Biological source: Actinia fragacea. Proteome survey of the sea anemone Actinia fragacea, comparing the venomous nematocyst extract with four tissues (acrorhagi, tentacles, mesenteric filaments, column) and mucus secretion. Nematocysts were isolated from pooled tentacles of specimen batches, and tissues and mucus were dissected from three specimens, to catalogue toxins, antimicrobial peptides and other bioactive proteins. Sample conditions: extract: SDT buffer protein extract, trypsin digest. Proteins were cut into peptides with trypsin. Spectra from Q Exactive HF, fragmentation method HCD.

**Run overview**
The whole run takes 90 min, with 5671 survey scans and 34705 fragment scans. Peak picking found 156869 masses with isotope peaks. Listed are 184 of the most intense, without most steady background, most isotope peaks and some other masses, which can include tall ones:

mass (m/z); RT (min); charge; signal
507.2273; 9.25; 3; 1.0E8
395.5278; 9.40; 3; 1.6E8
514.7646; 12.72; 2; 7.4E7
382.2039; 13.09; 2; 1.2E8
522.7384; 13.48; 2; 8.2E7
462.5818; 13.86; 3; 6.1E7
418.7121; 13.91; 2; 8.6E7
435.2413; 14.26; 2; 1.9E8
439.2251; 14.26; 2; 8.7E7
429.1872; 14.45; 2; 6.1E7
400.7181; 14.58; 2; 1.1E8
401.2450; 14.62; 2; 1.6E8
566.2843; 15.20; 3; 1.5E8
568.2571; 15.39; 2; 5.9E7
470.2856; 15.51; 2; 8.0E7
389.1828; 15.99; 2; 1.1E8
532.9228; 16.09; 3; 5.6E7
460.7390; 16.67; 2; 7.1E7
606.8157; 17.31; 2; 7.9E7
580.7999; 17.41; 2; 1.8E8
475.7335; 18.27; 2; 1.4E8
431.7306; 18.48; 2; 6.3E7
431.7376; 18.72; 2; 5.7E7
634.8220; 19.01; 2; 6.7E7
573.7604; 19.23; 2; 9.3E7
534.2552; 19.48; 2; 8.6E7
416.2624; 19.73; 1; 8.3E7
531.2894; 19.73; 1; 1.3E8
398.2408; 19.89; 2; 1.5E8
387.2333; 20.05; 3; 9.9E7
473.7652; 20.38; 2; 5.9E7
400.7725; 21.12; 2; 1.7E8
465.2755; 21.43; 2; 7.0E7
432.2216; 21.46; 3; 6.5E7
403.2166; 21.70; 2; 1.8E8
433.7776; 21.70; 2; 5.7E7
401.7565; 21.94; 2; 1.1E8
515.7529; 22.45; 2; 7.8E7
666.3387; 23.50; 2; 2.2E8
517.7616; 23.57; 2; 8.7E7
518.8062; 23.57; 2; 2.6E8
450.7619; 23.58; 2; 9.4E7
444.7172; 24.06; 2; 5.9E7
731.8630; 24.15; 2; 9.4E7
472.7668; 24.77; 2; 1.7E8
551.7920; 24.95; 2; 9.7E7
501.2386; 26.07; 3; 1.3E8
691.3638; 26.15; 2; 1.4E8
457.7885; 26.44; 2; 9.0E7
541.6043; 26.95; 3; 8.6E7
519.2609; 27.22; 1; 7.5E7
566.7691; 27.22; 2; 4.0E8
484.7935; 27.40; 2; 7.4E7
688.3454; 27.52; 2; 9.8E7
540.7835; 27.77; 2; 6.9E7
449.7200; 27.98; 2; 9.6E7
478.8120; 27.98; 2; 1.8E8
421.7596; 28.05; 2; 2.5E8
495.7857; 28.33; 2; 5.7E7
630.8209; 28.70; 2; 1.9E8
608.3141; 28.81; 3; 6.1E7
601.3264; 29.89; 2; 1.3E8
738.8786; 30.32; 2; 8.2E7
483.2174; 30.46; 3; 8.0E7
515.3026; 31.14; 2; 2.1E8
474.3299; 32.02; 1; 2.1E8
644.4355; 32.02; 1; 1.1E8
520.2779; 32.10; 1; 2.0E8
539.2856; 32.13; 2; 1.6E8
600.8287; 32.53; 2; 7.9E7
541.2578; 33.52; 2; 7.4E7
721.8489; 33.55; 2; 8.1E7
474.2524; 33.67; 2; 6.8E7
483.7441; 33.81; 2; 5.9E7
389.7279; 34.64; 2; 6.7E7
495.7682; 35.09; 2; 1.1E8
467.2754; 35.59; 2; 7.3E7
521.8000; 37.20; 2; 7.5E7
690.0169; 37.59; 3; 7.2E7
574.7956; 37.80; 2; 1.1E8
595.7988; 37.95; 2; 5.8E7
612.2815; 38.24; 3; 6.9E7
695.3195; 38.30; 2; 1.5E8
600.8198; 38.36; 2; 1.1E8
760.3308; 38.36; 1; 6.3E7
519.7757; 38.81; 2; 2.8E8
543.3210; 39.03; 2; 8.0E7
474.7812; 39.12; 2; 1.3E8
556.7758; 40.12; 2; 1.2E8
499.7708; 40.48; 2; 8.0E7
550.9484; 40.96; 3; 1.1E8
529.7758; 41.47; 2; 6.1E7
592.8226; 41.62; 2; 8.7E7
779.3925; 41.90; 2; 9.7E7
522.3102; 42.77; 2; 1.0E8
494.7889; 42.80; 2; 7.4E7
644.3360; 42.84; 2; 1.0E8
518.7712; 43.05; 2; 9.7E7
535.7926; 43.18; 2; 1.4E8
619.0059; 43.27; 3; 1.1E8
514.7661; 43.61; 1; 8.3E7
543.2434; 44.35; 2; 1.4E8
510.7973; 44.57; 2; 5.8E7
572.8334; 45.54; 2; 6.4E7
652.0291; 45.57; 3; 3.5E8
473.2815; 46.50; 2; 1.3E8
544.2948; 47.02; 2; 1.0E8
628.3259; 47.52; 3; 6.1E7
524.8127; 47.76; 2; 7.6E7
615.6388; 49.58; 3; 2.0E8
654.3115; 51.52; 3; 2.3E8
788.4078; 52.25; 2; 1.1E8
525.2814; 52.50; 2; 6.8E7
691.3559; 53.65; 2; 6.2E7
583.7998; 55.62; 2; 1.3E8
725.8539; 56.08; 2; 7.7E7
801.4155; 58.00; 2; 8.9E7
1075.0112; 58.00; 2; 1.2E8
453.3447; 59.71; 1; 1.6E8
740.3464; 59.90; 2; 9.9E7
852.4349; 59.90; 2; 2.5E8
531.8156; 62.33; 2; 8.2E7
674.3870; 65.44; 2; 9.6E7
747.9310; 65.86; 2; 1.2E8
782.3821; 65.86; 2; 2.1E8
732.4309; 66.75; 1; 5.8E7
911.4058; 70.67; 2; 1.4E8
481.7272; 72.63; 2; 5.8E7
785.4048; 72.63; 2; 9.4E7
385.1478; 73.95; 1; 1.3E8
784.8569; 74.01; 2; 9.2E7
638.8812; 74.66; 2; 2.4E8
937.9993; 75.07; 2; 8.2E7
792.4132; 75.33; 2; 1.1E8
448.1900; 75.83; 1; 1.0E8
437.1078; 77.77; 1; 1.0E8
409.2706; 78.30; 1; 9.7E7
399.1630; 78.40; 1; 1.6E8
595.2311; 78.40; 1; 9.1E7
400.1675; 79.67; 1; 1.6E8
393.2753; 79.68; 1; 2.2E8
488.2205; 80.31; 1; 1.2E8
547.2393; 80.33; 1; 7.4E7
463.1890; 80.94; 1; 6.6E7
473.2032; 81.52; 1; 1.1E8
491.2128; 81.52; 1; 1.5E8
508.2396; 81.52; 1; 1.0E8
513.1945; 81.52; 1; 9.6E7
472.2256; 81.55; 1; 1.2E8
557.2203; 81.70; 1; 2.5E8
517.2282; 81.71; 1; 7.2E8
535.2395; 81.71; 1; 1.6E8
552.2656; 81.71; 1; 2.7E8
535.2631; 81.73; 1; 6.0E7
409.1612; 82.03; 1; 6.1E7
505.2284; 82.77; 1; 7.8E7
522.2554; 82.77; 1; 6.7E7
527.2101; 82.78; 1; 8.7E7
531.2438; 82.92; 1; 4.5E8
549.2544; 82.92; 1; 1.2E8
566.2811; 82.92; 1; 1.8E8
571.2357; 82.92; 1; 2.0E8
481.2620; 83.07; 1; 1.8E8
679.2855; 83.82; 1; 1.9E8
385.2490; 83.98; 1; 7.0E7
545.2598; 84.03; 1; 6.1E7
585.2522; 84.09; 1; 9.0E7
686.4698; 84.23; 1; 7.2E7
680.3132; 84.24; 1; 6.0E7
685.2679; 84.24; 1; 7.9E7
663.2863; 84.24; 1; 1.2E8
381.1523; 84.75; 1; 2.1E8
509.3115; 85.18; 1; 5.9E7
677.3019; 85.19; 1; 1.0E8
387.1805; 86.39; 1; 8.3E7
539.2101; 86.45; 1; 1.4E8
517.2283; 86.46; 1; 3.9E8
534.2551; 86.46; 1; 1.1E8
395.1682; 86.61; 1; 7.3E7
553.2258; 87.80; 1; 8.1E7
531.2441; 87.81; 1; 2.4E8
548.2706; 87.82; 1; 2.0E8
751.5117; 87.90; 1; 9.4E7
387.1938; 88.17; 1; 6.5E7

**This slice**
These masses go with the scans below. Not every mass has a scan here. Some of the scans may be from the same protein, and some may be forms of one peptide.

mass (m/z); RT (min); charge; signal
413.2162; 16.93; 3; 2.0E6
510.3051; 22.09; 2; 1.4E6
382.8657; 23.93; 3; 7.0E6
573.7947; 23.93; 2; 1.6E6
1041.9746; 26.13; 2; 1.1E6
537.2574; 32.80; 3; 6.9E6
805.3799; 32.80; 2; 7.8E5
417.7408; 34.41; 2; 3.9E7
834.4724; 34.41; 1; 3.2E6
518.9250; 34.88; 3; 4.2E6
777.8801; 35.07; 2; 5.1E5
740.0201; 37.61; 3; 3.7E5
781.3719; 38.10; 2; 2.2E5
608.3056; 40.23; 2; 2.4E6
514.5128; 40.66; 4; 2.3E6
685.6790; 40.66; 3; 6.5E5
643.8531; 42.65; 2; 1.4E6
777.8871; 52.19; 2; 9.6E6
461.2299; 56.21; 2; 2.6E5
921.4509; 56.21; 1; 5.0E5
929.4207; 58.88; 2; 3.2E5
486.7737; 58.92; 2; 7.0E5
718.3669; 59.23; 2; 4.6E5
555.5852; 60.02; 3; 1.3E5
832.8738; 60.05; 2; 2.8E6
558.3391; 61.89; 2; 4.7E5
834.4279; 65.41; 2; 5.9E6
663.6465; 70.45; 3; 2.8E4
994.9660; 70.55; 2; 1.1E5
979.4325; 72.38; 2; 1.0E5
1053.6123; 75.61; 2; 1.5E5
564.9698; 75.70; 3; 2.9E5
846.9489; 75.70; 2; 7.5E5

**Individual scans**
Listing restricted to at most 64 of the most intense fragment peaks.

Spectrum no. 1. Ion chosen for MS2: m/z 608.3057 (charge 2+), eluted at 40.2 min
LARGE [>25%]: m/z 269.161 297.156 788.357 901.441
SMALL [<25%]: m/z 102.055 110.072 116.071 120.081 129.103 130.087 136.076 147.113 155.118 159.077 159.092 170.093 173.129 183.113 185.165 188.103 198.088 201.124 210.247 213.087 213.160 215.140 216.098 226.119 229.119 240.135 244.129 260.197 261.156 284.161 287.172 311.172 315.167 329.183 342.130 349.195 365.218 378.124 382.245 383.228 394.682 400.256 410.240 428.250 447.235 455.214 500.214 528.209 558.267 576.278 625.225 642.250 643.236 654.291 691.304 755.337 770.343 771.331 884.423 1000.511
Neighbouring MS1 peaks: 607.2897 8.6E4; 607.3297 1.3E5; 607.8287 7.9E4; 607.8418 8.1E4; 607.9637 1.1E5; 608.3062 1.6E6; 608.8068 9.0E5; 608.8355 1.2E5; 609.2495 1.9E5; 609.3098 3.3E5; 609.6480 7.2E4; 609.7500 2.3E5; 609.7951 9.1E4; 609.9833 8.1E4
Fragment ions: 147.113 y(1) +K | 261.156 y(2) +N | 447.235 y(3) +W | 576.278 y(4) +E | 691.304 y(5) +D | 788.357 y(6) +P | 394.682 y(6) 2+ | 901.441 y(7) +L | 1000.511 y(8) +V | 216.098 b(3) +GGT | 315.167 b(4) +V | 428.250 b(5) +L | 129.103 y(1)-H2O | 130.087 y(1)-NH3 | 244.129 y(2)-NH3 | 558.267 y(4)-H2O | 770.343 y(6)-H2O | 771.331 y(6)-NH3 | 884.423 y(7)-NH3 | 198.088 b(3)-H2O | 297.156 b(4)-H2O | 410.240 b(5)-H2O | 188.103 a(3) | 287.172 a(4) | 400.256 a(5) | 159.077 internal GT | 173.129 internal TV-CO | 183.113 internal TV-H2O | 185.165 internal VL-CO | 201.124 internal TV | 213.087 internal PD | 213.160 internal VL | 342.130 internal PDE | 455.214 internal LPDE | 528.209 internal PDEW | 642.250 internal PDEWN | 102.055 imm(E) | 159.092 imm(W)
Likeliest peptide: GGTVLPDEWNK
Confidence: 99%
Other contenders: none in contention
From: Universal stress protein A-like protein (LOC116304095, A0A6P8ITR2, Actinia tenebrosa)

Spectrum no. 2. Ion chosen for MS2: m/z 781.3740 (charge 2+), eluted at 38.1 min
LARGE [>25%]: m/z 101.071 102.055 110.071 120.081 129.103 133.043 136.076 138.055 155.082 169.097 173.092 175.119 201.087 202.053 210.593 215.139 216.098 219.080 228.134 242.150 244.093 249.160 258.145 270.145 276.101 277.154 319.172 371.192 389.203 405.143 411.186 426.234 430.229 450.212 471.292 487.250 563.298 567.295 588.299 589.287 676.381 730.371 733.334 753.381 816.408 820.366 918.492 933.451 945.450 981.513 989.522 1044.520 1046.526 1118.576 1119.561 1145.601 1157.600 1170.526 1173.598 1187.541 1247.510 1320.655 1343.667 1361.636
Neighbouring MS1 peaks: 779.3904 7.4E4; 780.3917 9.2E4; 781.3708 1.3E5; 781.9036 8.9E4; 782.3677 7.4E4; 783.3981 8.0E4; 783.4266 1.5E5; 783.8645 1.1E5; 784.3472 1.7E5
Fragment ions: 175.119 y(1) +R | 319.172 y(3) +GS | 450.212 y(4) +M | 563.298 y(5) +L | 676.381 y(6) +I | 918.492 y(8) +NQ | 989.522 y(9) +A | 1361.636 y(12) +DQE | 201.087 b(2) +AE | 173.092 a(2) | 276.101 internal MGS | 101.071 imm(Q) | 102.055 imm(E)
Likeliest peptide: AEDQEANQILMGSR
Confidence: 99%
Other contenders: none in contention
From: Universal stress protein A-like protein (LOC116304095, A0A6P8ITR2, Actinia tenebrosa)

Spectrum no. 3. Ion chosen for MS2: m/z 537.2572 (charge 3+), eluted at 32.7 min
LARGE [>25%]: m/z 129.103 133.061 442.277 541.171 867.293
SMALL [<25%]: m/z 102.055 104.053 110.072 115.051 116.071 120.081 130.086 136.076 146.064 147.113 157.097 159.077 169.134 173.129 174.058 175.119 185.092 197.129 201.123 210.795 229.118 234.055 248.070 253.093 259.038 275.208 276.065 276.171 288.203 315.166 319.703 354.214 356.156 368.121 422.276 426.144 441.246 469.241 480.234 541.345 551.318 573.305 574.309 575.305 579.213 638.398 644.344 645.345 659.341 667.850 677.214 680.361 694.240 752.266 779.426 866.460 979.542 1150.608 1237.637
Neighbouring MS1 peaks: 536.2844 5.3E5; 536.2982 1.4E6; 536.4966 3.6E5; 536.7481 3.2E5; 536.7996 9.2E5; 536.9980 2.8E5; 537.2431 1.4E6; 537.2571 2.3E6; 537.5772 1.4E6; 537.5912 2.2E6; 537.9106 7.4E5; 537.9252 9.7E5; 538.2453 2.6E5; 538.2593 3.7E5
Fragment ions: 147.113 y(1) +K | 275.208 y(2) +K | 422.276 y(3) +F | 551.318 y(4) +E | 680.361 y(5) +E | 779.426 y(6) +V | 866.460 y(7) +S | 979.542 y(8) +L | 1150.608 y(10) +GN | 1237.637 y(11) +S | 667.850 y(12) 2+ +P | 276.065 b(2) +DC[Carbamidomethyl] | 129.103 y(1)-H2O | 130.086 y(1)-NH3 | 659.341 y(12)-NH3 2+ | 248.070 a(2) | 315.166 internal NLS | 356.156 internal PSGN | 469.241 internal PSGNL | 102.055 imm(E) | 120.081 imm(F)
Likeliest peptide: DC[Carbamidomethyl]PSGNLSVEEFKK
Confidence: 99%
Other contenders: none in contention
From: Neurocalcin homolog isoform X1 (LOC116305731, A0A6P8IWQ5, Actinia tenebrosa)

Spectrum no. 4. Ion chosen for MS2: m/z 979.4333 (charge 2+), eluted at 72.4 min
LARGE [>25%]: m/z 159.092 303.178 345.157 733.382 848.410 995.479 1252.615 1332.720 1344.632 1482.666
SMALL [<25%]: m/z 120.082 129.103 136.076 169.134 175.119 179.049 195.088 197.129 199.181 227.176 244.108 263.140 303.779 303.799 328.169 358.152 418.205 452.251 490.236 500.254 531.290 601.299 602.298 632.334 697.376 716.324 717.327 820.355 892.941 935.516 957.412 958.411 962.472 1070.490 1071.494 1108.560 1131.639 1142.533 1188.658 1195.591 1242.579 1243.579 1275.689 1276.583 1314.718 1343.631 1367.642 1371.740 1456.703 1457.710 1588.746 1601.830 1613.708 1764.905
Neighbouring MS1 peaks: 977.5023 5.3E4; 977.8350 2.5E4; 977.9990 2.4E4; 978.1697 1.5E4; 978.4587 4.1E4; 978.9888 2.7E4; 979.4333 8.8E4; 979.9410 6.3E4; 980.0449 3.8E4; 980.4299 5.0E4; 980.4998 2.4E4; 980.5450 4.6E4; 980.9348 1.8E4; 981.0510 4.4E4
Fragment ions: 175.119 y(1) +R | 303.178 y(2) +Q | 418.205 y(3) +D | 531.290 y(4) +I | 632.334 y(5) +T | 733.382 y(6) +T | 848.410 y(7) +D | 995.479 y(8) +F | 1108.560 y(9) +L | 1195.591 y(10) +S | 1252.615 y(11) +G | 1367.642 y(12) +D | 1482.666 y(13) +D | 1613.708 y(14) +M | 345.157 b(3) +TGW | 244.108 internal GW | 120.082 imm(F) | 159.092 imm(W)
Likeliest peptide: TGWMDDGSLFDTTIDQR
Confidence: 99%
Other contenders: none in contention
From: peptidylprolyl isomerase (LOC116290140, A0A6P8HK74, Actinia tenebrosa)

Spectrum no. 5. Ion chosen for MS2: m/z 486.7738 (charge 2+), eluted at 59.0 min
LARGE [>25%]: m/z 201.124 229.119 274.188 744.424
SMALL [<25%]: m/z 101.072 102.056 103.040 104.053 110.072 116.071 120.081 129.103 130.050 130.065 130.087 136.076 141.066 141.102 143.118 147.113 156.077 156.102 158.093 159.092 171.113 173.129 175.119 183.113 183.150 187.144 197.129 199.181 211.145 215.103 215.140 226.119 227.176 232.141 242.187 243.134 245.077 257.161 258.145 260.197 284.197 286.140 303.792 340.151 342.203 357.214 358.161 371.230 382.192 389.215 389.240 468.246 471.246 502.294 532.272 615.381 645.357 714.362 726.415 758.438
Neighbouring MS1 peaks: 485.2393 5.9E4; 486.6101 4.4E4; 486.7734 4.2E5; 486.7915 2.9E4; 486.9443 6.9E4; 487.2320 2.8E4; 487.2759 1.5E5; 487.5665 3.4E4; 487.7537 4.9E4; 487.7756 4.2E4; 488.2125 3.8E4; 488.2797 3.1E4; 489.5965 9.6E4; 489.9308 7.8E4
Fragment ions: 175.119 y(1) +R | 274.188 y(2) +V | 389.215 y(3) +D | 502.294 y(4) +L | 615.381 y(5) +L | 744.424 y(6) +E | 229.119 b(2) +DL | 358.161 b(3) +E | 471.246 b(4) +L | 158.093 y(1)-NH3 | 257.161 y(2)-NH3 | 726.415 y(6)-H2O | 340.151 b(3)-H2O | 201.124 a(2) | 199.181 internal LL-CO | 215.103 internal DV | 215.140 internal LE-CO | 227.176 internal LL | 243.134 internal LE | 342.203 internal LLD | 102.056 imm(E)
Likeliest peptide: DLELLDVR
Confidence: 99%
Other contenders: none in contention
From: peptidylprolyl isomerase (LOC116290140, A0A6P8HK74, Actinia tenebrosa)

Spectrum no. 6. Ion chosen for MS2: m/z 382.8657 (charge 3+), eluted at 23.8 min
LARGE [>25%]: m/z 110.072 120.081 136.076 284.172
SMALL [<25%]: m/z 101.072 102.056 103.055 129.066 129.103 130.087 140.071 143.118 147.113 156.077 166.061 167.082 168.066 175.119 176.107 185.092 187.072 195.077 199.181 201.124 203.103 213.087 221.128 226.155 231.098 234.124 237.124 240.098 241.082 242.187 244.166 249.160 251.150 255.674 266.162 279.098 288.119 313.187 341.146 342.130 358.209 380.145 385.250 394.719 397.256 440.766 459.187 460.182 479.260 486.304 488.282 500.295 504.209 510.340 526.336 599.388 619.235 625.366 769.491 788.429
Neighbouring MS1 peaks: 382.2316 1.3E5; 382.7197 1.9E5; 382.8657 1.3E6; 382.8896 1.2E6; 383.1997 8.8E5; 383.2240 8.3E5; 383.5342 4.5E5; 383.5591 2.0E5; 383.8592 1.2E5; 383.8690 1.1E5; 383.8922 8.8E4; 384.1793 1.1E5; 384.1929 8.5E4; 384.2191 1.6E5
Fragment ions: 147.113 y(1) +K | 284.172 y(2) +H | 397.256 y(3) +I | 510.340 y(4) +L | 255.674 y(4) 2+ | 625.366 y(5) +D | 313.187 y(5) 2+ | 788.429 y(6) +Y | 394.719 y(6) 2+ | 129.103 y(1)-H2O | 130.087 y(1)-NH3 | 266.162 y(2)-H2O | 240.098 b(2)-H2O | 241.082 b(2)-NH3 | 341.146 b(3)-H2O | 342.130 b(3)-NH3 | 504.209 b(4)-H2O | 619.235 b(5)-H2O | 101.072 a(1) | 380.145 internal TYD | 479.260 internal DLIH | 102.056 imm(E) | 110.072 imm(H) | 136.076 imm(Y)
Likeliest peptide: QETYDLIHK
Confidence: 99%
Other contenders: none in contention
From: Uncharacterized protein LOC116302668 (LOC116302668, A0A6P8IM20, Actinia tenebrosa)

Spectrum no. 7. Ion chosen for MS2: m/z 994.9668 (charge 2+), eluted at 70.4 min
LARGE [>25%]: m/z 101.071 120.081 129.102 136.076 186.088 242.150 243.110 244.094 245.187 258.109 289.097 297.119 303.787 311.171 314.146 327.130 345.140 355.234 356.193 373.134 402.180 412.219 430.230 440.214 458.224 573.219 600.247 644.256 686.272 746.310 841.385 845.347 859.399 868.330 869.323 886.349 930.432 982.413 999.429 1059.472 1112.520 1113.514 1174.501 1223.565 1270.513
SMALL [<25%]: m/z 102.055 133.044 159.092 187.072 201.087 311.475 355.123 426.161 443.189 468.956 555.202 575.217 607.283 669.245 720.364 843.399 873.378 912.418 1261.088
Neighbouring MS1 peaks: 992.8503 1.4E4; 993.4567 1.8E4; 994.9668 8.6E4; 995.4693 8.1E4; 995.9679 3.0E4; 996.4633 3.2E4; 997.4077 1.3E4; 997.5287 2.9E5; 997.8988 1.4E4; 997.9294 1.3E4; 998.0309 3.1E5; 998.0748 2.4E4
Fragment ions: 245.187 y(2) +IL | 258.109 b(3) +AGE | 345.140 b(4) +S | 458.224 b(5) +I | 746.310 b(7) +C[Carbamidomethyl]Q | 859.399 b(8) +L | 930.432 b(9) +A | 1059.472 b(10) +E | 1174.501 b(11) +D | 355.234 y(3)-H2O | 1112.520 y(10)-H2O | 1113.514 y(10)-NH3 | 327.130 b(4)-H2O | 440.214 b(5)-H2O | 600.247 b(6)-H2O | 841.385 b(8)-H2O | 912.418 b(9)-H2O | 101.071 a(2) | 430.230 a(5) | 314.146 internal ANQ | 355.123 internal EDQ-H2O | 356.193 internal NQI | 373.134 internal EDQ | 402.180 internal IC[Carbamidomethyl]Q | 443.189 internal QEAN | 102.055 imm(E) | 133.044 imm(C(cam))
Likeliest peptide: AGESIC[Carbamidomethyl]QLAEDQEANQIL
Confidence: 99%
Other contenders: none in contention
From: Universal stress protein A-like protein (LOC116304095, A0A6P8ITR2, Actinia tenebrosa)

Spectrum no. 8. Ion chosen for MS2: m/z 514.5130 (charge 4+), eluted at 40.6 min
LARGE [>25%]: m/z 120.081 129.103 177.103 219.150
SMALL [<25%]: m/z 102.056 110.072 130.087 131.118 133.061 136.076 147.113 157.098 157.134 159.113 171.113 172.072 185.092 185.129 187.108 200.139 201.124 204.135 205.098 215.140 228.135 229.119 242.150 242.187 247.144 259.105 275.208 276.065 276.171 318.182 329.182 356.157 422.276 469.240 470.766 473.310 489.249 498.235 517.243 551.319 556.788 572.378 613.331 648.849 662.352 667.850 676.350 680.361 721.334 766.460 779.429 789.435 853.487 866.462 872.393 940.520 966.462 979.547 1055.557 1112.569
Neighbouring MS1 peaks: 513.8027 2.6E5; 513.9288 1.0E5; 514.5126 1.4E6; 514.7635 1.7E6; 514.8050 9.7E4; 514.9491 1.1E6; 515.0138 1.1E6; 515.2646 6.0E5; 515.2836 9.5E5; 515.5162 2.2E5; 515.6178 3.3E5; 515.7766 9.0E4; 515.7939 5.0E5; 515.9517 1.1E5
Against scan 3, the neutral mass is about 445.27 Da heavier. Shared peaks include scan 3's y(2), y(3), y(4), y(5), y(6), y(7), y(8) and y(12) 2+. Moved by the same mass: that scan's b(2) to 721.334 (b(6) here).
Fragment ions: 147.113 y(1) +K | 275.208 y(2) +K | 422.276 y(3) +F | 551.319 y(4) +E | 680.361 y(5) +E | 779.429 y(6) +V | 866.462 y(7) +S | 979.547 y(8) +L | 667.850 y(12) 2+ | 205.098 b(2) +GF | 318.182 b(3) +L | 721.334 b(6) +KDC[Carbamidomethyl] | 129.103 y(1)-H2O | 130.087 y(1)-NH3 | 662.352 y(5)-H2O | 177.103 a(2) | 157.098 internal PS-CO | 159.113 internal SV-CO | 172.072 internal GN | 185.092 internal PS | 187.108 internal SV | 200.139 internal NL-CO | 201.124 internal LS | 228.135 internal NL | 229.119 internal VE | 242.187 internal LK | 259.105 internal SGN | 276.065 internal DC[Carbamidomethyl] | 276.171 internal FK | 356.157 internal PSGN | 469.240 internal PSGNL | 517.243 internal LKDC[Carbamidomethyl] | 102.056 imm(E) | 120.081 imm(F)
Likeliest peptide: GFLKDC[Carbamidomethyl]PSGNLSVEEFKK
Confidence: 99%
Other contenders: none in contention
From: Neurocalcin homolog isoform X1 (LOC116305731, A0A6P8IWQ5, Actinia tenebrosa)

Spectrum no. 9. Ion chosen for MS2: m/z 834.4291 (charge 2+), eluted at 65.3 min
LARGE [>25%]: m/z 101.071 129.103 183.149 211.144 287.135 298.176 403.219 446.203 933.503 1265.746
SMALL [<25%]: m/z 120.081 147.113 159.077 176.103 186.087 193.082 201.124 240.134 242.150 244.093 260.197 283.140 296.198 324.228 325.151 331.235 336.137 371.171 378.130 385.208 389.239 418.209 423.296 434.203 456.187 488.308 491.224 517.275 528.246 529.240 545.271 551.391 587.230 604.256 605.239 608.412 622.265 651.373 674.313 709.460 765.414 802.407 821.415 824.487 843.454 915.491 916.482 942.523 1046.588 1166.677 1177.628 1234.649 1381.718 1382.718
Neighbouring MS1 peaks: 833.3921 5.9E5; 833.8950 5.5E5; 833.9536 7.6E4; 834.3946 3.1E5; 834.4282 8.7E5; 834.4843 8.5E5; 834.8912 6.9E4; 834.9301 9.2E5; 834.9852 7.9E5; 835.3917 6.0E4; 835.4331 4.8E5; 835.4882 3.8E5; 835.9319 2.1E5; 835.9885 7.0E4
Fragment ions: 260.197 y(2) +KI | 389.239 y(3) +E | 488.308 y(4) +V | 651.373 y(5) +Y | 765.414 y(6) +N | 933.503 y(8) +PA | 1046.588 y(9) +I | 1177.628 y(10) +M | 1234.649 y(11) +G | 1381.718 y(12) +F | 159.077 b(2) +TG | 287.135 b(3) +Q | 434.203 b(4) +F | 491.224 b(5) +G | 622.265 b(6) +M | 915.491 y(8)-H2O | 916.482 y(8)-NH3 | 604.256 b(6)-H2O | 605.239 b(6)-NH3 | 283.140 internal PAN | 336.137 internal FGM | 446.203 internal PANY | 545.271 internal PANYV | 674.313 internal PANYVE | 101.071 imm(Q) | 120.081 imm(F) | 1382.718 y(12) isotope
Likeliest peptide: TGQFGMIPANYVEKI
Confidence: 99%
Other contenders: none in contention
From: LIM and SH3 domain protein Lasp-like (LOC116300074, A0A6P8IDY0, Actinia tenebrosa)

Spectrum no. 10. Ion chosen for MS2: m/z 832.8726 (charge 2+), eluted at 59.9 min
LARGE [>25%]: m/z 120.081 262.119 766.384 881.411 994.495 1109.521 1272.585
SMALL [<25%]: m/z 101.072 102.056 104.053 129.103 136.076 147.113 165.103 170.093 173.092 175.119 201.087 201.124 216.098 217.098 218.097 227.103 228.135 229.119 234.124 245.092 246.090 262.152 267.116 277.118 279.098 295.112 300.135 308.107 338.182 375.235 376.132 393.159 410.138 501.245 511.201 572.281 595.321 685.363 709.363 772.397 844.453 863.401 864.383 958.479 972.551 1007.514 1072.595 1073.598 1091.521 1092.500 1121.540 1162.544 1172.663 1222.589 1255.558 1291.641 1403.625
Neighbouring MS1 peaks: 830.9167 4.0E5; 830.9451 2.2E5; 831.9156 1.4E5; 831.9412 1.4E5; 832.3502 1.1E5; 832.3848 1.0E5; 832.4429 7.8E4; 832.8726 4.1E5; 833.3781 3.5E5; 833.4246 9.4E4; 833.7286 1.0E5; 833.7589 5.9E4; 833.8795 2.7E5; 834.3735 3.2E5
Fragment ions: 175.119 y(1) +R | 262.152 y(2) +S | 375.235 y(3) +I | 595.321 y(5) +GY | 709.363 y(6) +N | 766.384 y(7) +G | 881.411 y(8) +D | 994.495 y(9) +L | 1109.521 y(10) +D | 1272.585 y(11) +Y | 1403.625 y(12) +M | 262.119 b(2) +FN | 393.159 b(3) +M | 863.401 y(8)-H2O | 864.383 y(8)-NH3 | 1091.521 y(10)-H2O | 1092.500 y(10)-NH3 | 1255.558 y(11)-NH3 | 245.092 b(2)-NH3 | 376.132 b(3)-NH3 | 234.124 a(2) | 201.124 internal IS | 218.097 internal NM-CO | 229.119 internal DL | 246.090 internal NM | 267.116 internal MY-CO | 279.098 internal YD | 295.112 internal MY | 410.138 internal MYD | 104.053 imm(M) | 120.081 imm(F) | 136.076 imm(Y)
Likeliest peptide: FNMYDLDGNGYISR
Confidence: 99%
Other contenders: none in contention
From: Neurocalcin homolog isoform X1 (LOC116305731, A0A6P8IWQ5, Actinia tenebrosa)

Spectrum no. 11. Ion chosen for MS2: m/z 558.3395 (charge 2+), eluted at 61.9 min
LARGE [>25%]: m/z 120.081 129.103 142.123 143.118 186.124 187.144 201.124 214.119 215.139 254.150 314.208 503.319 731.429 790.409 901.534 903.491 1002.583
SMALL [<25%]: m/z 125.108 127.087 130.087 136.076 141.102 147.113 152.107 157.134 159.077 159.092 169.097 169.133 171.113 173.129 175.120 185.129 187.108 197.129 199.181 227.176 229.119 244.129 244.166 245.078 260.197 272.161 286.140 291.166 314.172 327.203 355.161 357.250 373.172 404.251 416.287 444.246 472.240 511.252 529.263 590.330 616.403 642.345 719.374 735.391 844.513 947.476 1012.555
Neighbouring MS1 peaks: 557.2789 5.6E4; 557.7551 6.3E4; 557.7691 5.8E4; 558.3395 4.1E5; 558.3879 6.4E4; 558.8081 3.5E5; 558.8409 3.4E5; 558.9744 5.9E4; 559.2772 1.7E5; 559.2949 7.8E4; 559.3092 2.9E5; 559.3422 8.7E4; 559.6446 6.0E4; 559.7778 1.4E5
Fragment ions: 147.113 y(1) +K | 260.197 y(2) +L | 416.287 y(4) +GV | 503.319 y(5) +S | 616.403 y(6) +L | 731.429 y(7) +D | 844.513 y(8) +I | 901.534 y(9) +G | 1002.583 y(10) +T | 215.139 b(2) +LT | 272.161 b(3) +G | 129.103 y(1)-H2O | 130.087 y(1)-NH3 | 197.129 b(2)-H2O | 254.150 b(3)-H2O | 187.144 a(2) | 244.166 a(3) | 244.129 internal SGV | 286.140 internal GID | 373.172 internal DLSG
Likeliest peptide: LTGIDLSGVLK
Confidence: 99%
Other contenders: none in contention
From: Flotillin-2a-like (LOC116288931, A0A6P8H8U5, Actinia tenebrosa)

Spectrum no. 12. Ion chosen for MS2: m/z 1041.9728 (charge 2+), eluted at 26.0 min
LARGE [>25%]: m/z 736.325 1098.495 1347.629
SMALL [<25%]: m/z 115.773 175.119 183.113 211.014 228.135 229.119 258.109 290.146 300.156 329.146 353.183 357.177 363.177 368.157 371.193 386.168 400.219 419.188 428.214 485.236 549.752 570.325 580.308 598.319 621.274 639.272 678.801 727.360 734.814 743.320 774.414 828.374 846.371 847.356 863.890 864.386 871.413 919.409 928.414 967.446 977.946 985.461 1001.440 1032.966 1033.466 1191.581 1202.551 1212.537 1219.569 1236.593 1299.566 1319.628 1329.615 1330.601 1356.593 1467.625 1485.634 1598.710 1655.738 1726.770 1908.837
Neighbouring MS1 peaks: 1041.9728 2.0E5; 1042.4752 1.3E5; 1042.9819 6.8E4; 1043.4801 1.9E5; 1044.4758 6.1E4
Fragment ions: no ion series assigned
Likeliest peptide: no peptide assigned

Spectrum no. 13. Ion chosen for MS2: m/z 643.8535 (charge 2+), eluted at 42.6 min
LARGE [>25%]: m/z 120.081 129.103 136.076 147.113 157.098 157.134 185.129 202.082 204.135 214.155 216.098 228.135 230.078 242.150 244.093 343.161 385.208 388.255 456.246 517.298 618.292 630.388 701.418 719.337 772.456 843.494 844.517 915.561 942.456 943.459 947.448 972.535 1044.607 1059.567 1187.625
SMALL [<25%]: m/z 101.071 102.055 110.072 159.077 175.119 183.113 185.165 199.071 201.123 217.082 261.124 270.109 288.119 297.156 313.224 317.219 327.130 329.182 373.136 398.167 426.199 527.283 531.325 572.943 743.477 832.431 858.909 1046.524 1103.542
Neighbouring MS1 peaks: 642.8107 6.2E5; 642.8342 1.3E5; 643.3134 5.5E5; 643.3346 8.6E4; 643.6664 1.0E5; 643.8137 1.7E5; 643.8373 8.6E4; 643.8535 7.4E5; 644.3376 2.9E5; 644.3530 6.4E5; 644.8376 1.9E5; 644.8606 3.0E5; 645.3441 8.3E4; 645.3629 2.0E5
Fragment ions: 147.113 y(1) +K | 204.135 y(2) +G | 317.219 y(3) +I | 388.255 y(4) +A | 517.298 y(5) +E | 630.388 y(6) +I | 701.418 y(7) +A | 772.456 y(8) +A | 843.494 y(9) +A | 972.535 y(10) +E | 1059.567 y(11) +S | 1187.625 y(13) +GA | 157.098 b(2) +VG | 228.135 b(3) +A | 297.156 b(4)-H2O | 426.199 b(5)-H2O | 129.103 a(2) | 216.098 internal GAS | 242.150 internal AIG | 270.109 internal ASE-H2O | 288.119 internal ASE | 343.161 internal EAAA | 385.208 internal AAIE | 102.055 imm(E)
Likeliest peptide: VGASEAAAIEAIGK
Confidence: 99%
Other contenders: none in contention
From: Flotillin-2a-like (LOC116288931, A0A6P8H8U5, Actinia tenebrosa)

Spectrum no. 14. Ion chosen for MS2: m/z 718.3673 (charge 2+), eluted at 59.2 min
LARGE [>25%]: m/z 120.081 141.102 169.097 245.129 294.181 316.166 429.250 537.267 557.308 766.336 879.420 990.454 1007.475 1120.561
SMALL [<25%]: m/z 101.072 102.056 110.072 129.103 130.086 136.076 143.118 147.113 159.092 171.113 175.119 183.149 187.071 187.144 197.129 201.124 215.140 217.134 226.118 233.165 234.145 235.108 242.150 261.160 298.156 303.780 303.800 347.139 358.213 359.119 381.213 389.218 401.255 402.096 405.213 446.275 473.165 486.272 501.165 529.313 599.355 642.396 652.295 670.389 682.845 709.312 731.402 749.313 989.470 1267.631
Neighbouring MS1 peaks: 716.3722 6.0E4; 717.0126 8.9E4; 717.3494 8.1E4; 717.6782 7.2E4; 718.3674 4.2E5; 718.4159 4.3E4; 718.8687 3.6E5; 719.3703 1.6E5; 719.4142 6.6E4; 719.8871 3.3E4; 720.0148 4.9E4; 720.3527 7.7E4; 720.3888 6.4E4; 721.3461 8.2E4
Fragment ions: 147.113 y(1) +K | 294.181 y(2) +F | 537.267 y(4) +NE | 652.295 y(5) +N[Deamidated] | 709.312 y(6) +G | 766.336 y(7) +G | 879.420 y(8) +I | 1007.475 y(9) +Q | 1120.561 y(10) +L | 1267.631 y(11) +F | 682.845 y(12) 2+ +P | 169.097 b(2) +AP | 316.166 b(3) +F | 429.250 b(4) +L | 557.308 b(5) +Q | 670.389 b(6) +I | 129.103 y(1)-H2O | 130.086 y(1)-NH3 | 405.213 y(3)-H2O | 749.313 y(7)-NH3 | 989.470 y(9)-H2O | 990.454 y(9)-NH3 | 298.156 b(3)-H2O | 141.102 a(2) | 401.255 a(4) | 529.313 a(5) | 642.396 a(6) | 143.118 internal IG-CO | 171.113 internal IG | 217.134 internal PF-CO | 233.165 internal FL-CO | 242.150 internal LQ | 245.129 internal PF | 261.160 internal FL | 358.213 internal PFL | 359.119 internal N[Deamidated]NE | 389.218 internal FLQ | 486.272 internal PFLQ | 599.355 internal PFLQI | 101.072 imm(Q) | 102.056 imm(E) | 120.081 imm(F)
Likeliest peptide: APFLQIGGN[Deamidated]NEFK
Confidence: 95%
Other contenders: none in contention
From: Uncharacterized protein LOC116302668 (LOC116302668, A0A6P8IM20, Actinia tenebrosa)

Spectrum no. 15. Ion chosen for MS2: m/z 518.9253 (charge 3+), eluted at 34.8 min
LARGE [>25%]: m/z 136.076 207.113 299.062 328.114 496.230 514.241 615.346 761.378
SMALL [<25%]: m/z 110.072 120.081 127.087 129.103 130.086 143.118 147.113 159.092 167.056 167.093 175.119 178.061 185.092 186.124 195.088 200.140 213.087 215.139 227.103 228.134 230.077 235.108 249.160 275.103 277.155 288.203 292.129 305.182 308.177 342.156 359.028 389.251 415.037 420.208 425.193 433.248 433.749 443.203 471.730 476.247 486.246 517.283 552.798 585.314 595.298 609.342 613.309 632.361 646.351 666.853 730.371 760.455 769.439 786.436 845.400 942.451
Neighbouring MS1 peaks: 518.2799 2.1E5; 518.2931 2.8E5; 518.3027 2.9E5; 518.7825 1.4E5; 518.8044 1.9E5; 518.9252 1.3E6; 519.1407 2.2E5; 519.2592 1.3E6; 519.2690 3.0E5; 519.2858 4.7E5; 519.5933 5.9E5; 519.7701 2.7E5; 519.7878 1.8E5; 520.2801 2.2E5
Fragment ions: 175.119 y(1) +R | 288.203 y(2) +L | 389.251 y(3) +T | 615.346 y(5) +PE | 308.177 y(5) 2+ | 730.371 y(6) +D | 845.400 y(7) +D | 942.451 y(8) +P | 471.730 y(8) 2+ | 195.088 b(2) +GH | 342.156 b(3) +F | 443.203 b(4) +T | 514.241 b(5) +A | 613.309 b(6) +V | 186.124 y(3)-H2O 2+ | 425.193 b(4)-H2O | 496.230 b(5)-H2O | 595.298 b(6)-H2O | 167.093 a(2) | 486.246 a(5) | 585.314 a(6) | 185.092 internal PD-CO | 213.087 internal PD | 215.139 internal TL | 227.103 internal PE | 328.114 internal PDD | 110.072 imm(H) | 120.081 imm(F)
Likeliest peptide: GHFTAVPDDPETLR
Confidence: 99%
Other contenders: none in contention
From: LIM and SH3 domain protein Lasp-like (LOC116300074, A0A6P8IDY0, Actinia tenebrosa)

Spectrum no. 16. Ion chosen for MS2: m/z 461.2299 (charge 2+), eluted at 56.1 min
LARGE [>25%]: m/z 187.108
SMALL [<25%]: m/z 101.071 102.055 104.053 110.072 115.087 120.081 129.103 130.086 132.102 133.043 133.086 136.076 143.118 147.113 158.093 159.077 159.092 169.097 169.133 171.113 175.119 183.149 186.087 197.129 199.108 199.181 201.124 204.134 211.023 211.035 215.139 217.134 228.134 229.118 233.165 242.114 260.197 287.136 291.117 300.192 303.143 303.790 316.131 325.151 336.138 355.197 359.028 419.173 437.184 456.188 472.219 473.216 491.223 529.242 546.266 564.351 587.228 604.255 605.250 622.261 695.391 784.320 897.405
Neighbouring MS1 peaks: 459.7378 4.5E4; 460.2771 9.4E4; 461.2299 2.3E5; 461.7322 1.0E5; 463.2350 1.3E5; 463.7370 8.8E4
Compared with scan 9, this peptide measures about 746.40 Da lighter. Recurring here: that scan's b(2), b(3), b(5) and b(6). Moved by the same mass: that scan's y(8) to 187.108 (y(2) here), y(9) to 300.192 (y(3) here).
Fragment ions: 187.108 y(2) +PA | 300.192 y(3) +I | 159.077 b(2) +TG | 287.136 b(3) +Q | 491.223 b(5) +FG | 622.261 b(6) +M | 169.097 y(2)-H2O | 473.216 b(5)-H2O | 604.255 b(6)-H2O | 158.093 internal GQ-CO | 186.087 internal GQ | 336.138 internal FGM | 101.071 imm(Q) | 104.053 imm(M) | 120.081 imm(F)
Likeliest peptide: TGQFGMIPA
Confidence: 98%
Other contenders: none in contention
From: LIM and SH3 domain protein Lasp-like (LOC116300074, A0A6P8IDY0, Actinia tenebrosa)

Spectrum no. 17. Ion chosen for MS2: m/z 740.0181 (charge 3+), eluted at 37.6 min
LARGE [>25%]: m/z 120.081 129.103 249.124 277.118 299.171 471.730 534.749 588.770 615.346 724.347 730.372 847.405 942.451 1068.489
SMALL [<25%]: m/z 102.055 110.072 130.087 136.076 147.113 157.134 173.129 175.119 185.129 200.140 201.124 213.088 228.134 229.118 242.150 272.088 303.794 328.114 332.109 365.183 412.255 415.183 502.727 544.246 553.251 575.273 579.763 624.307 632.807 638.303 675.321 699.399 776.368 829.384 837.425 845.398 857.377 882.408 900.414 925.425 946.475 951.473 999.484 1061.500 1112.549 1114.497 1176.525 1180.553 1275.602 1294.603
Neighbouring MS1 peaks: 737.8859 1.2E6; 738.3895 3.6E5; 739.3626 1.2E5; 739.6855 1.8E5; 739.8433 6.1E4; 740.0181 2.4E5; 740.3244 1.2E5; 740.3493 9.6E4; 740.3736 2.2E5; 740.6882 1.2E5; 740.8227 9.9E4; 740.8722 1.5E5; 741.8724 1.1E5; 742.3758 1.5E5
Fragment ions: 175.119 y(1) +R | 615.346 y(5) | 730.372 y(6) +D | 845.398 y(7) +D | 942.451 y(8) +P | 471.730 y(8) 2+ | 1112.549 y(10) +AV | 277.118 b(2) +FE | 857.377 b(7) | 502.727 b(8) 2+ +F | 553.251 b(9) 2+ +T | 1176.525 b(10) +A | 588.770 b(10) 2+ | 1275.602 b(11) +V | 638.303 b(11) 2+ | 299.171 y(5)-H2O 2+ | 925.425 y(8)-NH3 | 544.246 b(9)-H2O 2+ | 579.763 b(10)-H2O 2+ | 249.124 a(2) | 829.384 a(7) | 213.088 internal PD | 328.114 internal PDD | 102.055 imm(E) | 110.072 imm(H) | 120.081 imm(F)
Likeliest peptide: FEEEKGHFTAVPDDPETLR picked at isotope +1
Confidence: 90%
Other contenders: none in contention
From: LIM and SH3 domain protein Lasp-like (LOC116300074, A0A6P8IDY0, Actinia tenebrosa)

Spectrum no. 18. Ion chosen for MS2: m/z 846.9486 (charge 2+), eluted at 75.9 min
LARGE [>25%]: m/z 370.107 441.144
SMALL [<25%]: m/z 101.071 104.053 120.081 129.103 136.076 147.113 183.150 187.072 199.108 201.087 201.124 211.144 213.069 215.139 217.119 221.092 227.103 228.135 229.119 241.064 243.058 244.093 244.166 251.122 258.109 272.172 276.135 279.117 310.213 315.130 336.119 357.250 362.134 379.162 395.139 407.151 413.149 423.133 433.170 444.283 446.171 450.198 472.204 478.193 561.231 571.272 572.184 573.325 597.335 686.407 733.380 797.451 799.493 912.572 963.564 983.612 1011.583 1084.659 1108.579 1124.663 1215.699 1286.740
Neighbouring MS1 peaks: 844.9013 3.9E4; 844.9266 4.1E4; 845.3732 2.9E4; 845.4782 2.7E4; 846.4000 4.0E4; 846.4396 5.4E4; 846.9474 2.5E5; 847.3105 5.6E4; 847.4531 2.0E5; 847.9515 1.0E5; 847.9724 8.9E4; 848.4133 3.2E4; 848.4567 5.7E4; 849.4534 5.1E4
Fragment ions: 147.113 y(1) +K | 244.166 y(2) +P | 357.250 y(3) +L | 444.283 y(4) +S | 573.325 y(5) +E | 686.407 y(6) +L | 799.493 y(7) +I | 912.572 y(8) +L | 983.612 y(9) +A | 1084.659 y(10) +T | 1215.699 y(11) +M | 1286.740 y(12) +A | 221.092 b(2) +YG | 336.119 b(3) +D | 478.193 b(5) +AA | 129.103 y(1)-H2O | 450.198 a(5) | 244.093 internal GDA | 258.109 internal DAA | 315.130 internal GDAA | 104.053 imm(M) | 136.076 imm(Y)
Likeliest peptide: YGDAAMTALILESLPK
Confidence: 99%
Other contenders: none in contention
From: Flotillin-2a-like (LOC116288931, A0A6P8H8U5, Actinia tenebrosa)

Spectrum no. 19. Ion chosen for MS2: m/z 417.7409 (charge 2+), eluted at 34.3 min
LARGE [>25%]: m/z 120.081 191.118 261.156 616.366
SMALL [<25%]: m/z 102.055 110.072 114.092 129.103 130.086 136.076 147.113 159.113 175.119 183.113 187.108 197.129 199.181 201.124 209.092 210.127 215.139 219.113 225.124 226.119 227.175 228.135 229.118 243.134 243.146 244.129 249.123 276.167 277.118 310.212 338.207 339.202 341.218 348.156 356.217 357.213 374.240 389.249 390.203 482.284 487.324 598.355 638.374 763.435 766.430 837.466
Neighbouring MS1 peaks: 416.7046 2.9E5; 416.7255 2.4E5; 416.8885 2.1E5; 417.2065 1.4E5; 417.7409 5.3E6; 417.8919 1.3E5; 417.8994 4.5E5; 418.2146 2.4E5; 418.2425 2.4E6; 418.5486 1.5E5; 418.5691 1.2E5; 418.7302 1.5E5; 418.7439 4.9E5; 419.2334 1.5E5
Fragment ions: 147.113 y(1) +K | 261.156 y(2) +N | 374.240 y(3) +I | 487.324 y(4) +L | 616.366 y(5) +E | 763.435 y(6) +F | 219.113 b(2) +AF | 348.156 b(3) +E | 129.103 y(1)-H2O | 130.086 y(1)-NH3 | 243.146 y(2)-H2O | 244.129 y(2)-NH3 | 357.213 y(3)-NH3 | 598.355 y(5)-H2O | 191.118 a(2) | 199.181 internal LI-CO | 215.139 internal EL-CO | 225.124 internal EL-H2O | 227.175 internal LI | 228.135 internal IN | 243.134 internal EL | 249.123 internal FE-CO | 277.118 internal FE | 338.207 internal ELI-H2O | 341.218 internal LIN | 356.217 internal ELI | 390.203 internal FEL | 102.055 imm(E) | 120.081 imm(F)
Likeliest peptide: AFELINK
Confidence: 99%
Other contenders: none in contention
From: Uncharacterized protein LOC116304699 (LOC116304699, A0A6P8IW58, Actinia tenebrosa)

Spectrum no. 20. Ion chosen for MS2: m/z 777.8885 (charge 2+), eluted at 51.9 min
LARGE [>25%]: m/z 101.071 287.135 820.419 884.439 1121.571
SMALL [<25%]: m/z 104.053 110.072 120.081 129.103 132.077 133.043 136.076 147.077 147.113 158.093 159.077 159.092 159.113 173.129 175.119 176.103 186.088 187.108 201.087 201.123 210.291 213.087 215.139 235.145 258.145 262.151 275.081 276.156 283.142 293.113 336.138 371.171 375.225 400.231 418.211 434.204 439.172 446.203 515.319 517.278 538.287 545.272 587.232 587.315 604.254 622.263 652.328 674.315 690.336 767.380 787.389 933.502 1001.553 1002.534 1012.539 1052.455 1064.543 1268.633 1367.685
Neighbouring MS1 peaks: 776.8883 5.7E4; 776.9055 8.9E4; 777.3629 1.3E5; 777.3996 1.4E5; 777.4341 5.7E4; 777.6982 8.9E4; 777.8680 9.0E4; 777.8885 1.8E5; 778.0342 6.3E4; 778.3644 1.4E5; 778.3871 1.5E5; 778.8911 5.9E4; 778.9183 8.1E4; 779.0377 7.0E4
Compared with scan 9, this peptide measures about 113.08 Da lighter. Recurring here: that scan's b(2), b(3), b(4) and b(6). Moved by the same mass: scan 9's y(2) to 147.113 (y(1) here), y(3) to 276.156 (y(2) here), y(4) to 375.225 (y(3) here), y(5) to 538.287 (y(4) here), y(6) to 652.328 (y(5) here).
Fragment ions: 147.113 y(1) +K | 276.156 y(2) +E | 375.225 y(3) +V | 538.287 y(4) +Y | 652.328 y(5) +N | 820.419 y(7) +PA | 933.502 y(8) +I | 1064.543 y(9) +M | 1121.571 y(10) +G | 1268.633 y(11) +F | 159.077 b(2) +TG | 287.135 b(3) +Q | 434.204 b(4) +F | 622.263 b(6) +GM | 129.103 y(1)-H2O | 258.145 y(2)-H2O | 690.336 y(12)-NH3 2+ | 604.254 b(6)-H2O | 158.093 internal GQ-CO | 186.088 internal GQ | 283.142 internal PAN | 336.138 internal FGM | 446.203 internal PANY | 545.272 internal PANYV | 674.315 internal PANYVE | 101.071 imm(Q) | 104.053 imm(M) | 120.081 imm(F) | 136.076 imm(Y)
Likeliest peptide: TGQFGMIPANYVEK
Confidence: 99%
Other contenders: none in contention
From: LIM and SH3 domain protein Lasp-like (LOC116300074, A0A6P8IDY0, Actinia tenebrosa)

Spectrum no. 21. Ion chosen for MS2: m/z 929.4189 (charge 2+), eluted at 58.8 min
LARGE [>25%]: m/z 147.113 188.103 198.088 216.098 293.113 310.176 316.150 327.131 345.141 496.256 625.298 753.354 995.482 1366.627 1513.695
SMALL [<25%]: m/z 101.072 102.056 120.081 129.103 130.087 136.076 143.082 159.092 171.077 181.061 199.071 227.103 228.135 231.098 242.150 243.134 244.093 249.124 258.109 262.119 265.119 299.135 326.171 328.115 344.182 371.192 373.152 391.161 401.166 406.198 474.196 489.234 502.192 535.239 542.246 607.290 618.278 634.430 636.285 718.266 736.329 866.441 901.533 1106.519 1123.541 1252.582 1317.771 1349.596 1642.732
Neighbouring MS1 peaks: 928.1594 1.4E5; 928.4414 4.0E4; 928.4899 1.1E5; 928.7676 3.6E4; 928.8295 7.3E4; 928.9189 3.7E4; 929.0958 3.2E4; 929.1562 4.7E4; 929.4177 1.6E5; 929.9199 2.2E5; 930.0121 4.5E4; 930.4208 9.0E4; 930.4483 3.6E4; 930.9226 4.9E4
Fragment ions: 147.113 y(1) +K | 310.176 y(2) +Y | 496.256 y(3) +W | 625.298 y(4) +E | 753.354 y(5) +Q | 866.441 y(6) +L | 995.482 y(7) +E | 1123.541 y(8) +Q | 1252.582 y(9) +E | 1366.627 y(10) +N | 1513.695 y(11) +F | 1642.732 y(12) +E | 216.098 b(2) +NT | 345.141 b(3) +E | 129.103 y(1)-H2O | 130.087 y(1)-NH3 | 607.290 y(4)-H2O | 736.329 y(5)-NH3 | 1106.519 y(8)-NH3 | 618.278 y(9)-NH3 2+ | 1349.596 y(10)-NH3 | 198.088 b(2)-H2O | 199.071 b(2)-NH3 | 327.131 b(3)-H2O | 328.115 b(3)-NH3 | 474.196 b(4)-H2O | 718.266 b(6)-NH3 | 188.103 a(2) | 231.098 internal TE | 242.150 internal LQ | 243.134 internal EL | 244.093 internal NE | 258.109 internal EQ | 262.119 internal FN | 371.192 internal QEL | 373.152 internal EFN-H2O | 391.161 internal EFN | 101.072 imm(Q) | 102.056 imm(E) | 120.081 imm(F) | 136.076 imm(Y) | 159.092 imm(W)
Likeliest peptide: NTEFNEQELQEWYK
Confidence: 99%
Other contenders: none in contention
From: a variant or close relative of Neurocalcin homolog isoform X1 (LOC116305731, A0A6P8IWQ5, Actinia tenebrosa)

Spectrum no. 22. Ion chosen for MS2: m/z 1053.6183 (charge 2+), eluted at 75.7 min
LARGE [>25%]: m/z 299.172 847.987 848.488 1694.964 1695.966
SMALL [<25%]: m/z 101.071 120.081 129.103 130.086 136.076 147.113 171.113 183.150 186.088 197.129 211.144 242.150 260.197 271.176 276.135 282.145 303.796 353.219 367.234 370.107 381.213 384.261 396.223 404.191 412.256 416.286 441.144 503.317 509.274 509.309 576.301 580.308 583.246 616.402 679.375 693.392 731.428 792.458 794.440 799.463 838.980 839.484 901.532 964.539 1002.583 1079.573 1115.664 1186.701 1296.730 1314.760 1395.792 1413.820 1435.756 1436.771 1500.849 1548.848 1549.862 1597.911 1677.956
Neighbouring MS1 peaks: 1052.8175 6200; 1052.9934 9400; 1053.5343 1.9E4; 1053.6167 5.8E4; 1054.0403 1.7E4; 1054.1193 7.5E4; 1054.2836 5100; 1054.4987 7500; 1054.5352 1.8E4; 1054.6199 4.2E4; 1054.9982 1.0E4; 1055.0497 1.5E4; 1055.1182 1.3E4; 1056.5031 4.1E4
Compared with scan 11, this peptide measures about 990.56 Da heavier. Shared peaks include scan 11's y(1), y(2), y(4), y(5), y(6), y(7), y(9) and y(10).
Fragment ions: 147.113 y(1) +K | 260.197 y(2) +L | 416.286 y(4) +GV | 503.317 y(5) +S | 616.402 y(6) +L | 731.428 y(7) +D | 901.532 y(9) +GI | 1002.583 y(10) +T | 1115.664 y(11) +L | 1186.701 y(12) +A | 1314.760 y(13) +Q | 1413.820 y(14) +V | 1500.849 y(15) +S | 1597.911 y(16) +P | 799.463 y(16) 2+ | 1694.964 y(17) +P | 847.987 y(17) 2+ | 171.113 b(2) +IG | 299.172 b(3) +Q | 412.256 b(4) +L | 509.309 b(5) +P | 693.392 b(7) +PS | 792.458 b(8) +V | 129.103 y(1)-H2O | 130.086 y(1)-NH3 | 1677.956 y(17)-NH3 | 838.980 y(17)-H2O 2+ | 839.484 y(17)-NH3 2+ | 282.145 b(3)-NH3 | 271.176 a(3) | 384.261 a(4) | 183.150 internal LP-CO | 186.088 internal GQ | 211.144 internal LP | 242.150 internal QL | 381.213 internal PPSV | 396.223 internal GQLP | 509.274 internal PPSVQ | 580.308 internal PPSVQA | 101.071 imm(Q) | 848.488 y(17) 2+ isotope | 1695.966 y(17) isotope
Likeliest peptide: IGQLPPSVQALTGIDLSGVLK
Confidence: 99%
Other contenders: none in contention
From: Flotillin-2a-like (LOC116288931, A0A6P8H8U5, Actinia tenebrosa)

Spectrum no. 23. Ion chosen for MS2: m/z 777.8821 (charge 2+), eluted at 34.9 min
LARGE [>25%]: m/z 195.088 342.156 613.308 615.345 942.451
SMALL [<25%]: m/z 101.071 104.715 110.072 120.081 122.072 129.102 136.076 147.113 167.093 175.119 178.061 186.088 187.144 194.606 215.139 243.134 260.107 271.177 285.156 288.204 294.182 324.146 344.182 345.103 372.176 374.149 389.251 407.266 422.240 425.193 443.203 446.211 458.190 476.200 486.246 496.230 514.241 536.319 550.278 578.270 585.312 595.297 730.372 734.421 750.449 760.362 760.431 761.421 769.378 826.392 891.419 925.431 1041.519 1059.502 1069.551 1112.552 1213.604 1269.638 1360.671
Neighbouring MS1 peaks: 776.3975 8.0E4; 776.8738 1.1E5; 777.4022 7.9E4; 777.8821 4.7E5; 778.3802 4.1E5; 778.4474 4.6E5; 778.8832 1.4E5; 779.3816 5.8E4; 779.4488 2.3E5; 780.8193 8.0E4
The same neutral mass as scan 15, at another charge and at about the same time. Shared peaks include that scan's b(5), b(6), y(1), y(2), y(3), y(5), y(6) and y(8).
Fragment ions: 175.119 y(1) +R | 288.204 y(2) +L | 389.251 y(3) +T | 615.345 y(5) +PE | 730.372 y(6) +D | 942.451 y(8) +PD | 1041.519 y(9) +V | 1112.552 y(10) +A | 1213.604 y(11) +T | 1360.671 y(12) +F | 195.088 b(2) +GH | 342.156 b(3) +F | 443.203 b(4) +T | 514.241 b(5) +A | 613.308 b(6) +V | 271.177 y(2)-NH3 | 925.431 y(8)-NH3 | 324.146 b(3)-H2O | 425.193 b(4)-H2O | 496.230 b(5)-H2O | 595.297 b(6)-H2O | 167.093 a(2) | 486.246 a(5) | 585.312 a(6) | 187.144 internal TL-CO | 215.139 internal TL | 344.182 internal ETL | 110.072 imm(H) | 120.081 imm(F)
Likeliest peptide: GHFTAVPDDPETLR
Confidence: 99%
Other contenders: none in contention
From: LIM and SH3 domain protein Lasp-like (LOC116300074, A0A6P8IDY0, Actinia tenebrosa)

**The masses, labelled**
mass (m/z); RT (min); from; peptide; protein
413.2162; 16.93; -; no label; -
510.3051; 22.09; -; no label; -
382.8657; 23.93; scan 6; QETYDLIHK; Uncharacterized protein LOC116302668 (A0A6P8IM20)
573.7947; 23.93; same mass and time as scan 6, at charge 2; QETYDLIHK; Uncharacterized protein LOC116302668 (A0A6P8IM20)
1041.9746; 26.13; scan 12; no label; -
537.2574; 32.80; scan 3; DC[Carbamidomethyl]PSGNLSVEEFKK; Neurocalcin homolog isoform X1 (A0A6P8IWQ5)
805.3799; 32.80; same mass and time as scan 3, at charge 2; DC[Carbamidomethyl]PSGNLSVEEFKK; Neurocalcin homolog isoform X1 (A0A6P8IWQ5)
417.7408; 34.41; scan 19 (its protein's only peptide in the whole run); AFELINK; Uncharacterized protein LOC116304699 (A0A6P8IW58) (rests on one peptide)
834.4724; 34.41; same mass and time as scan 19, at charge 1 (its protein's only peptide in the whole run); AFELINK; Uncharacterized protein LOC116304699 (A0A6P8IW58) (rests on one peptide)
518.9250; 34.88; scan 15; GHFTAVPDDPETLR; LIM and SH3 domain protein Lasp-like (A0A6P8IDY0)
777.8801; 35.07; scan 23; GHFTAVPDDPETLR; LIM and SH3 domain protein Lasp-like (A0A6P8IDY0)
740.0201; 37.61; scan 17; FEEEKGHFTAVPDDPETLR picked at isotope +1; LIM and SH3 domain protein Lasp-like (A0A6P8IDY0)
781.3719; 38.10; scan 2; AEDQEANQILMGSR; Universal stress protein A-like protein (A0A6P8ITR2)
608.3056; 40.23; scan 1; GGTVLPDEWNK; Universal stress protein A-like protein (A0A6P8ITR2)
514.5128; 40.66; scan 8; GFLKDC[Carbamidomethyl]PSGNLSVEEFKK; Neurocalcin homolog isoform X1 (A0A6P8IWQ5)
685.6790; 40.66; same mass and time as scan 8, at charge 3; GFLKDC[Carbamidomethyl]PSGNLSVEEFKK; Neurocalcin homolog isoform X1 (A0A6P8IWQ5)
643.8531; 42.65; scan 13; VGASEAAAIEAIGK; Flotillin-2a-like (A0A6P8H8U5)
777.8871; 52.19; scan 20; TGQFGMIPANYVEK; LIM and SH3 domain protein Lasp-like (A0A6P8IDY0)
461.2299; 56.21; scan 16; TGQFGMIPA; LIM and SH3 domain protein Lasp-like (A0A6P8IDY0)
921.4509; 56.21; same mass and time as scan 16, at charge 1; TGQFGMIPA; LIM and SH3 domain protein Lasp-like (A0A6P8IDY0)
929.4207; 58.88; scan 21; NTEFNEQELQEWYK; a variant or close relative of Neurocalcin homolog isoform X1 (A0A6P8IWQ5)
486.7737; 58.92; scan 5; DLELLDVR; peptidylprolyl isomerase (A0A6P8HK74)
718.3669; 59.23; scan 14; APFLQIGGN[Deamidated]NEFK; Uncharacterized protein LOC116302668 (A0A6P8IM20)
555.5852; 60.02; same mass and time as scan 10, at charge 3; FNMYDLDGNGYISR; Neurocalcin homolog isoform X1 (A0A6P8IWQ5)
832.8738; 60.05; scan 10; FNMYDLDGNGYISR; Neurocalcin homolog isoform X1 (A0A6P8IWQ5)
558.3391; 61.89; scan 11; LTGIDLSGVLK; Flotillin-2a-like (A0A6P8H8U5)
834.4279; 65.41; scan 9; TGQFGMIPANYVEKI; LIM and SH3 domain protein Lasp-like (A0A6P8IDY0)
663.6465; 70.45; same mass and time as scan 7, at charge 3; AGESIC[Carbamidomethyl]QLAEDQEANQIL; Universal stress protein A-like protein (A0A6P8ITR2)
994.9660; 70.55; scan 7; AGESIC[Carbamidomethyl]QLAEDQEANQIL; Universal stress protein A-like protein (A0A6P8ITR2)
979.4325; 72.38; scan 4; TGWMDDGSLFDTTIDQR; peptidylprolyl isomerase (A0A6P8HK74)
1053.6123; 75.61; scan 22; IGQLPPSVQALTGIDLSGVLK; Flotillin-2a-like (A0A6P8H8U5)
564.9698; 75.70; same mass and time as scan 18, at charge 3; YGDAAMTALILESLPK; Flotillin-2a-like (A0A6P8H8U5)
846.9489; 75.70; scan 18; YGDAAMTALILESLPK; Flotillin-2a-like (A0A6P8H8U5)

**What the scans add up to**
- Scans 1, 2 and 7: 3 peptides of Universal stress protein A-like protein (LOC116304095, A0A6P8ITR2, Actinia tenebrosa). These scans cover residues 54-64 and 100-121 of its 155 residues.
- Scans 3, 8, 10 and 21: 4 peptides of Neurocalcin homolog isoform X1 (LOC116305731, A0A6P8IWQ5, Actinia tenebrosa) or of its close relatives.
- Scans 4 and 5: 2 peptides of peptidylprolyl isomerase (LOC116290140, A0A6P8HK74, Actinia tenebrosa). These scans cover residues 124-140 and 199-206 of its 293 residues.
- Scans 6 and 14: 2 peptides of Uncharacterized protein LOC116302668 (LOC116302668, A0A6P8IM20, Actinia tenebrosa). These scans cover residues 167-179 and 257-265 of its 382 residues.
- Scans 9, 15, 16, 17, 20 and 23: 5 peptides of LIM and SH3 domain protein Lasp-like (LOC116300074, A0A6P8IDY0, Actinia tenebrosa). These scans cover residues 90-108 and 226-240 of its 240 residues.
- Scans 11, 13, 18 and 22: 4 peptides of Flotillin-2a-like (LOC116288931, A0A6P8H8U5, Actinia tenebrosa). These scans cover residues 322-335, 351-366 and 399-419 of its 427 residues.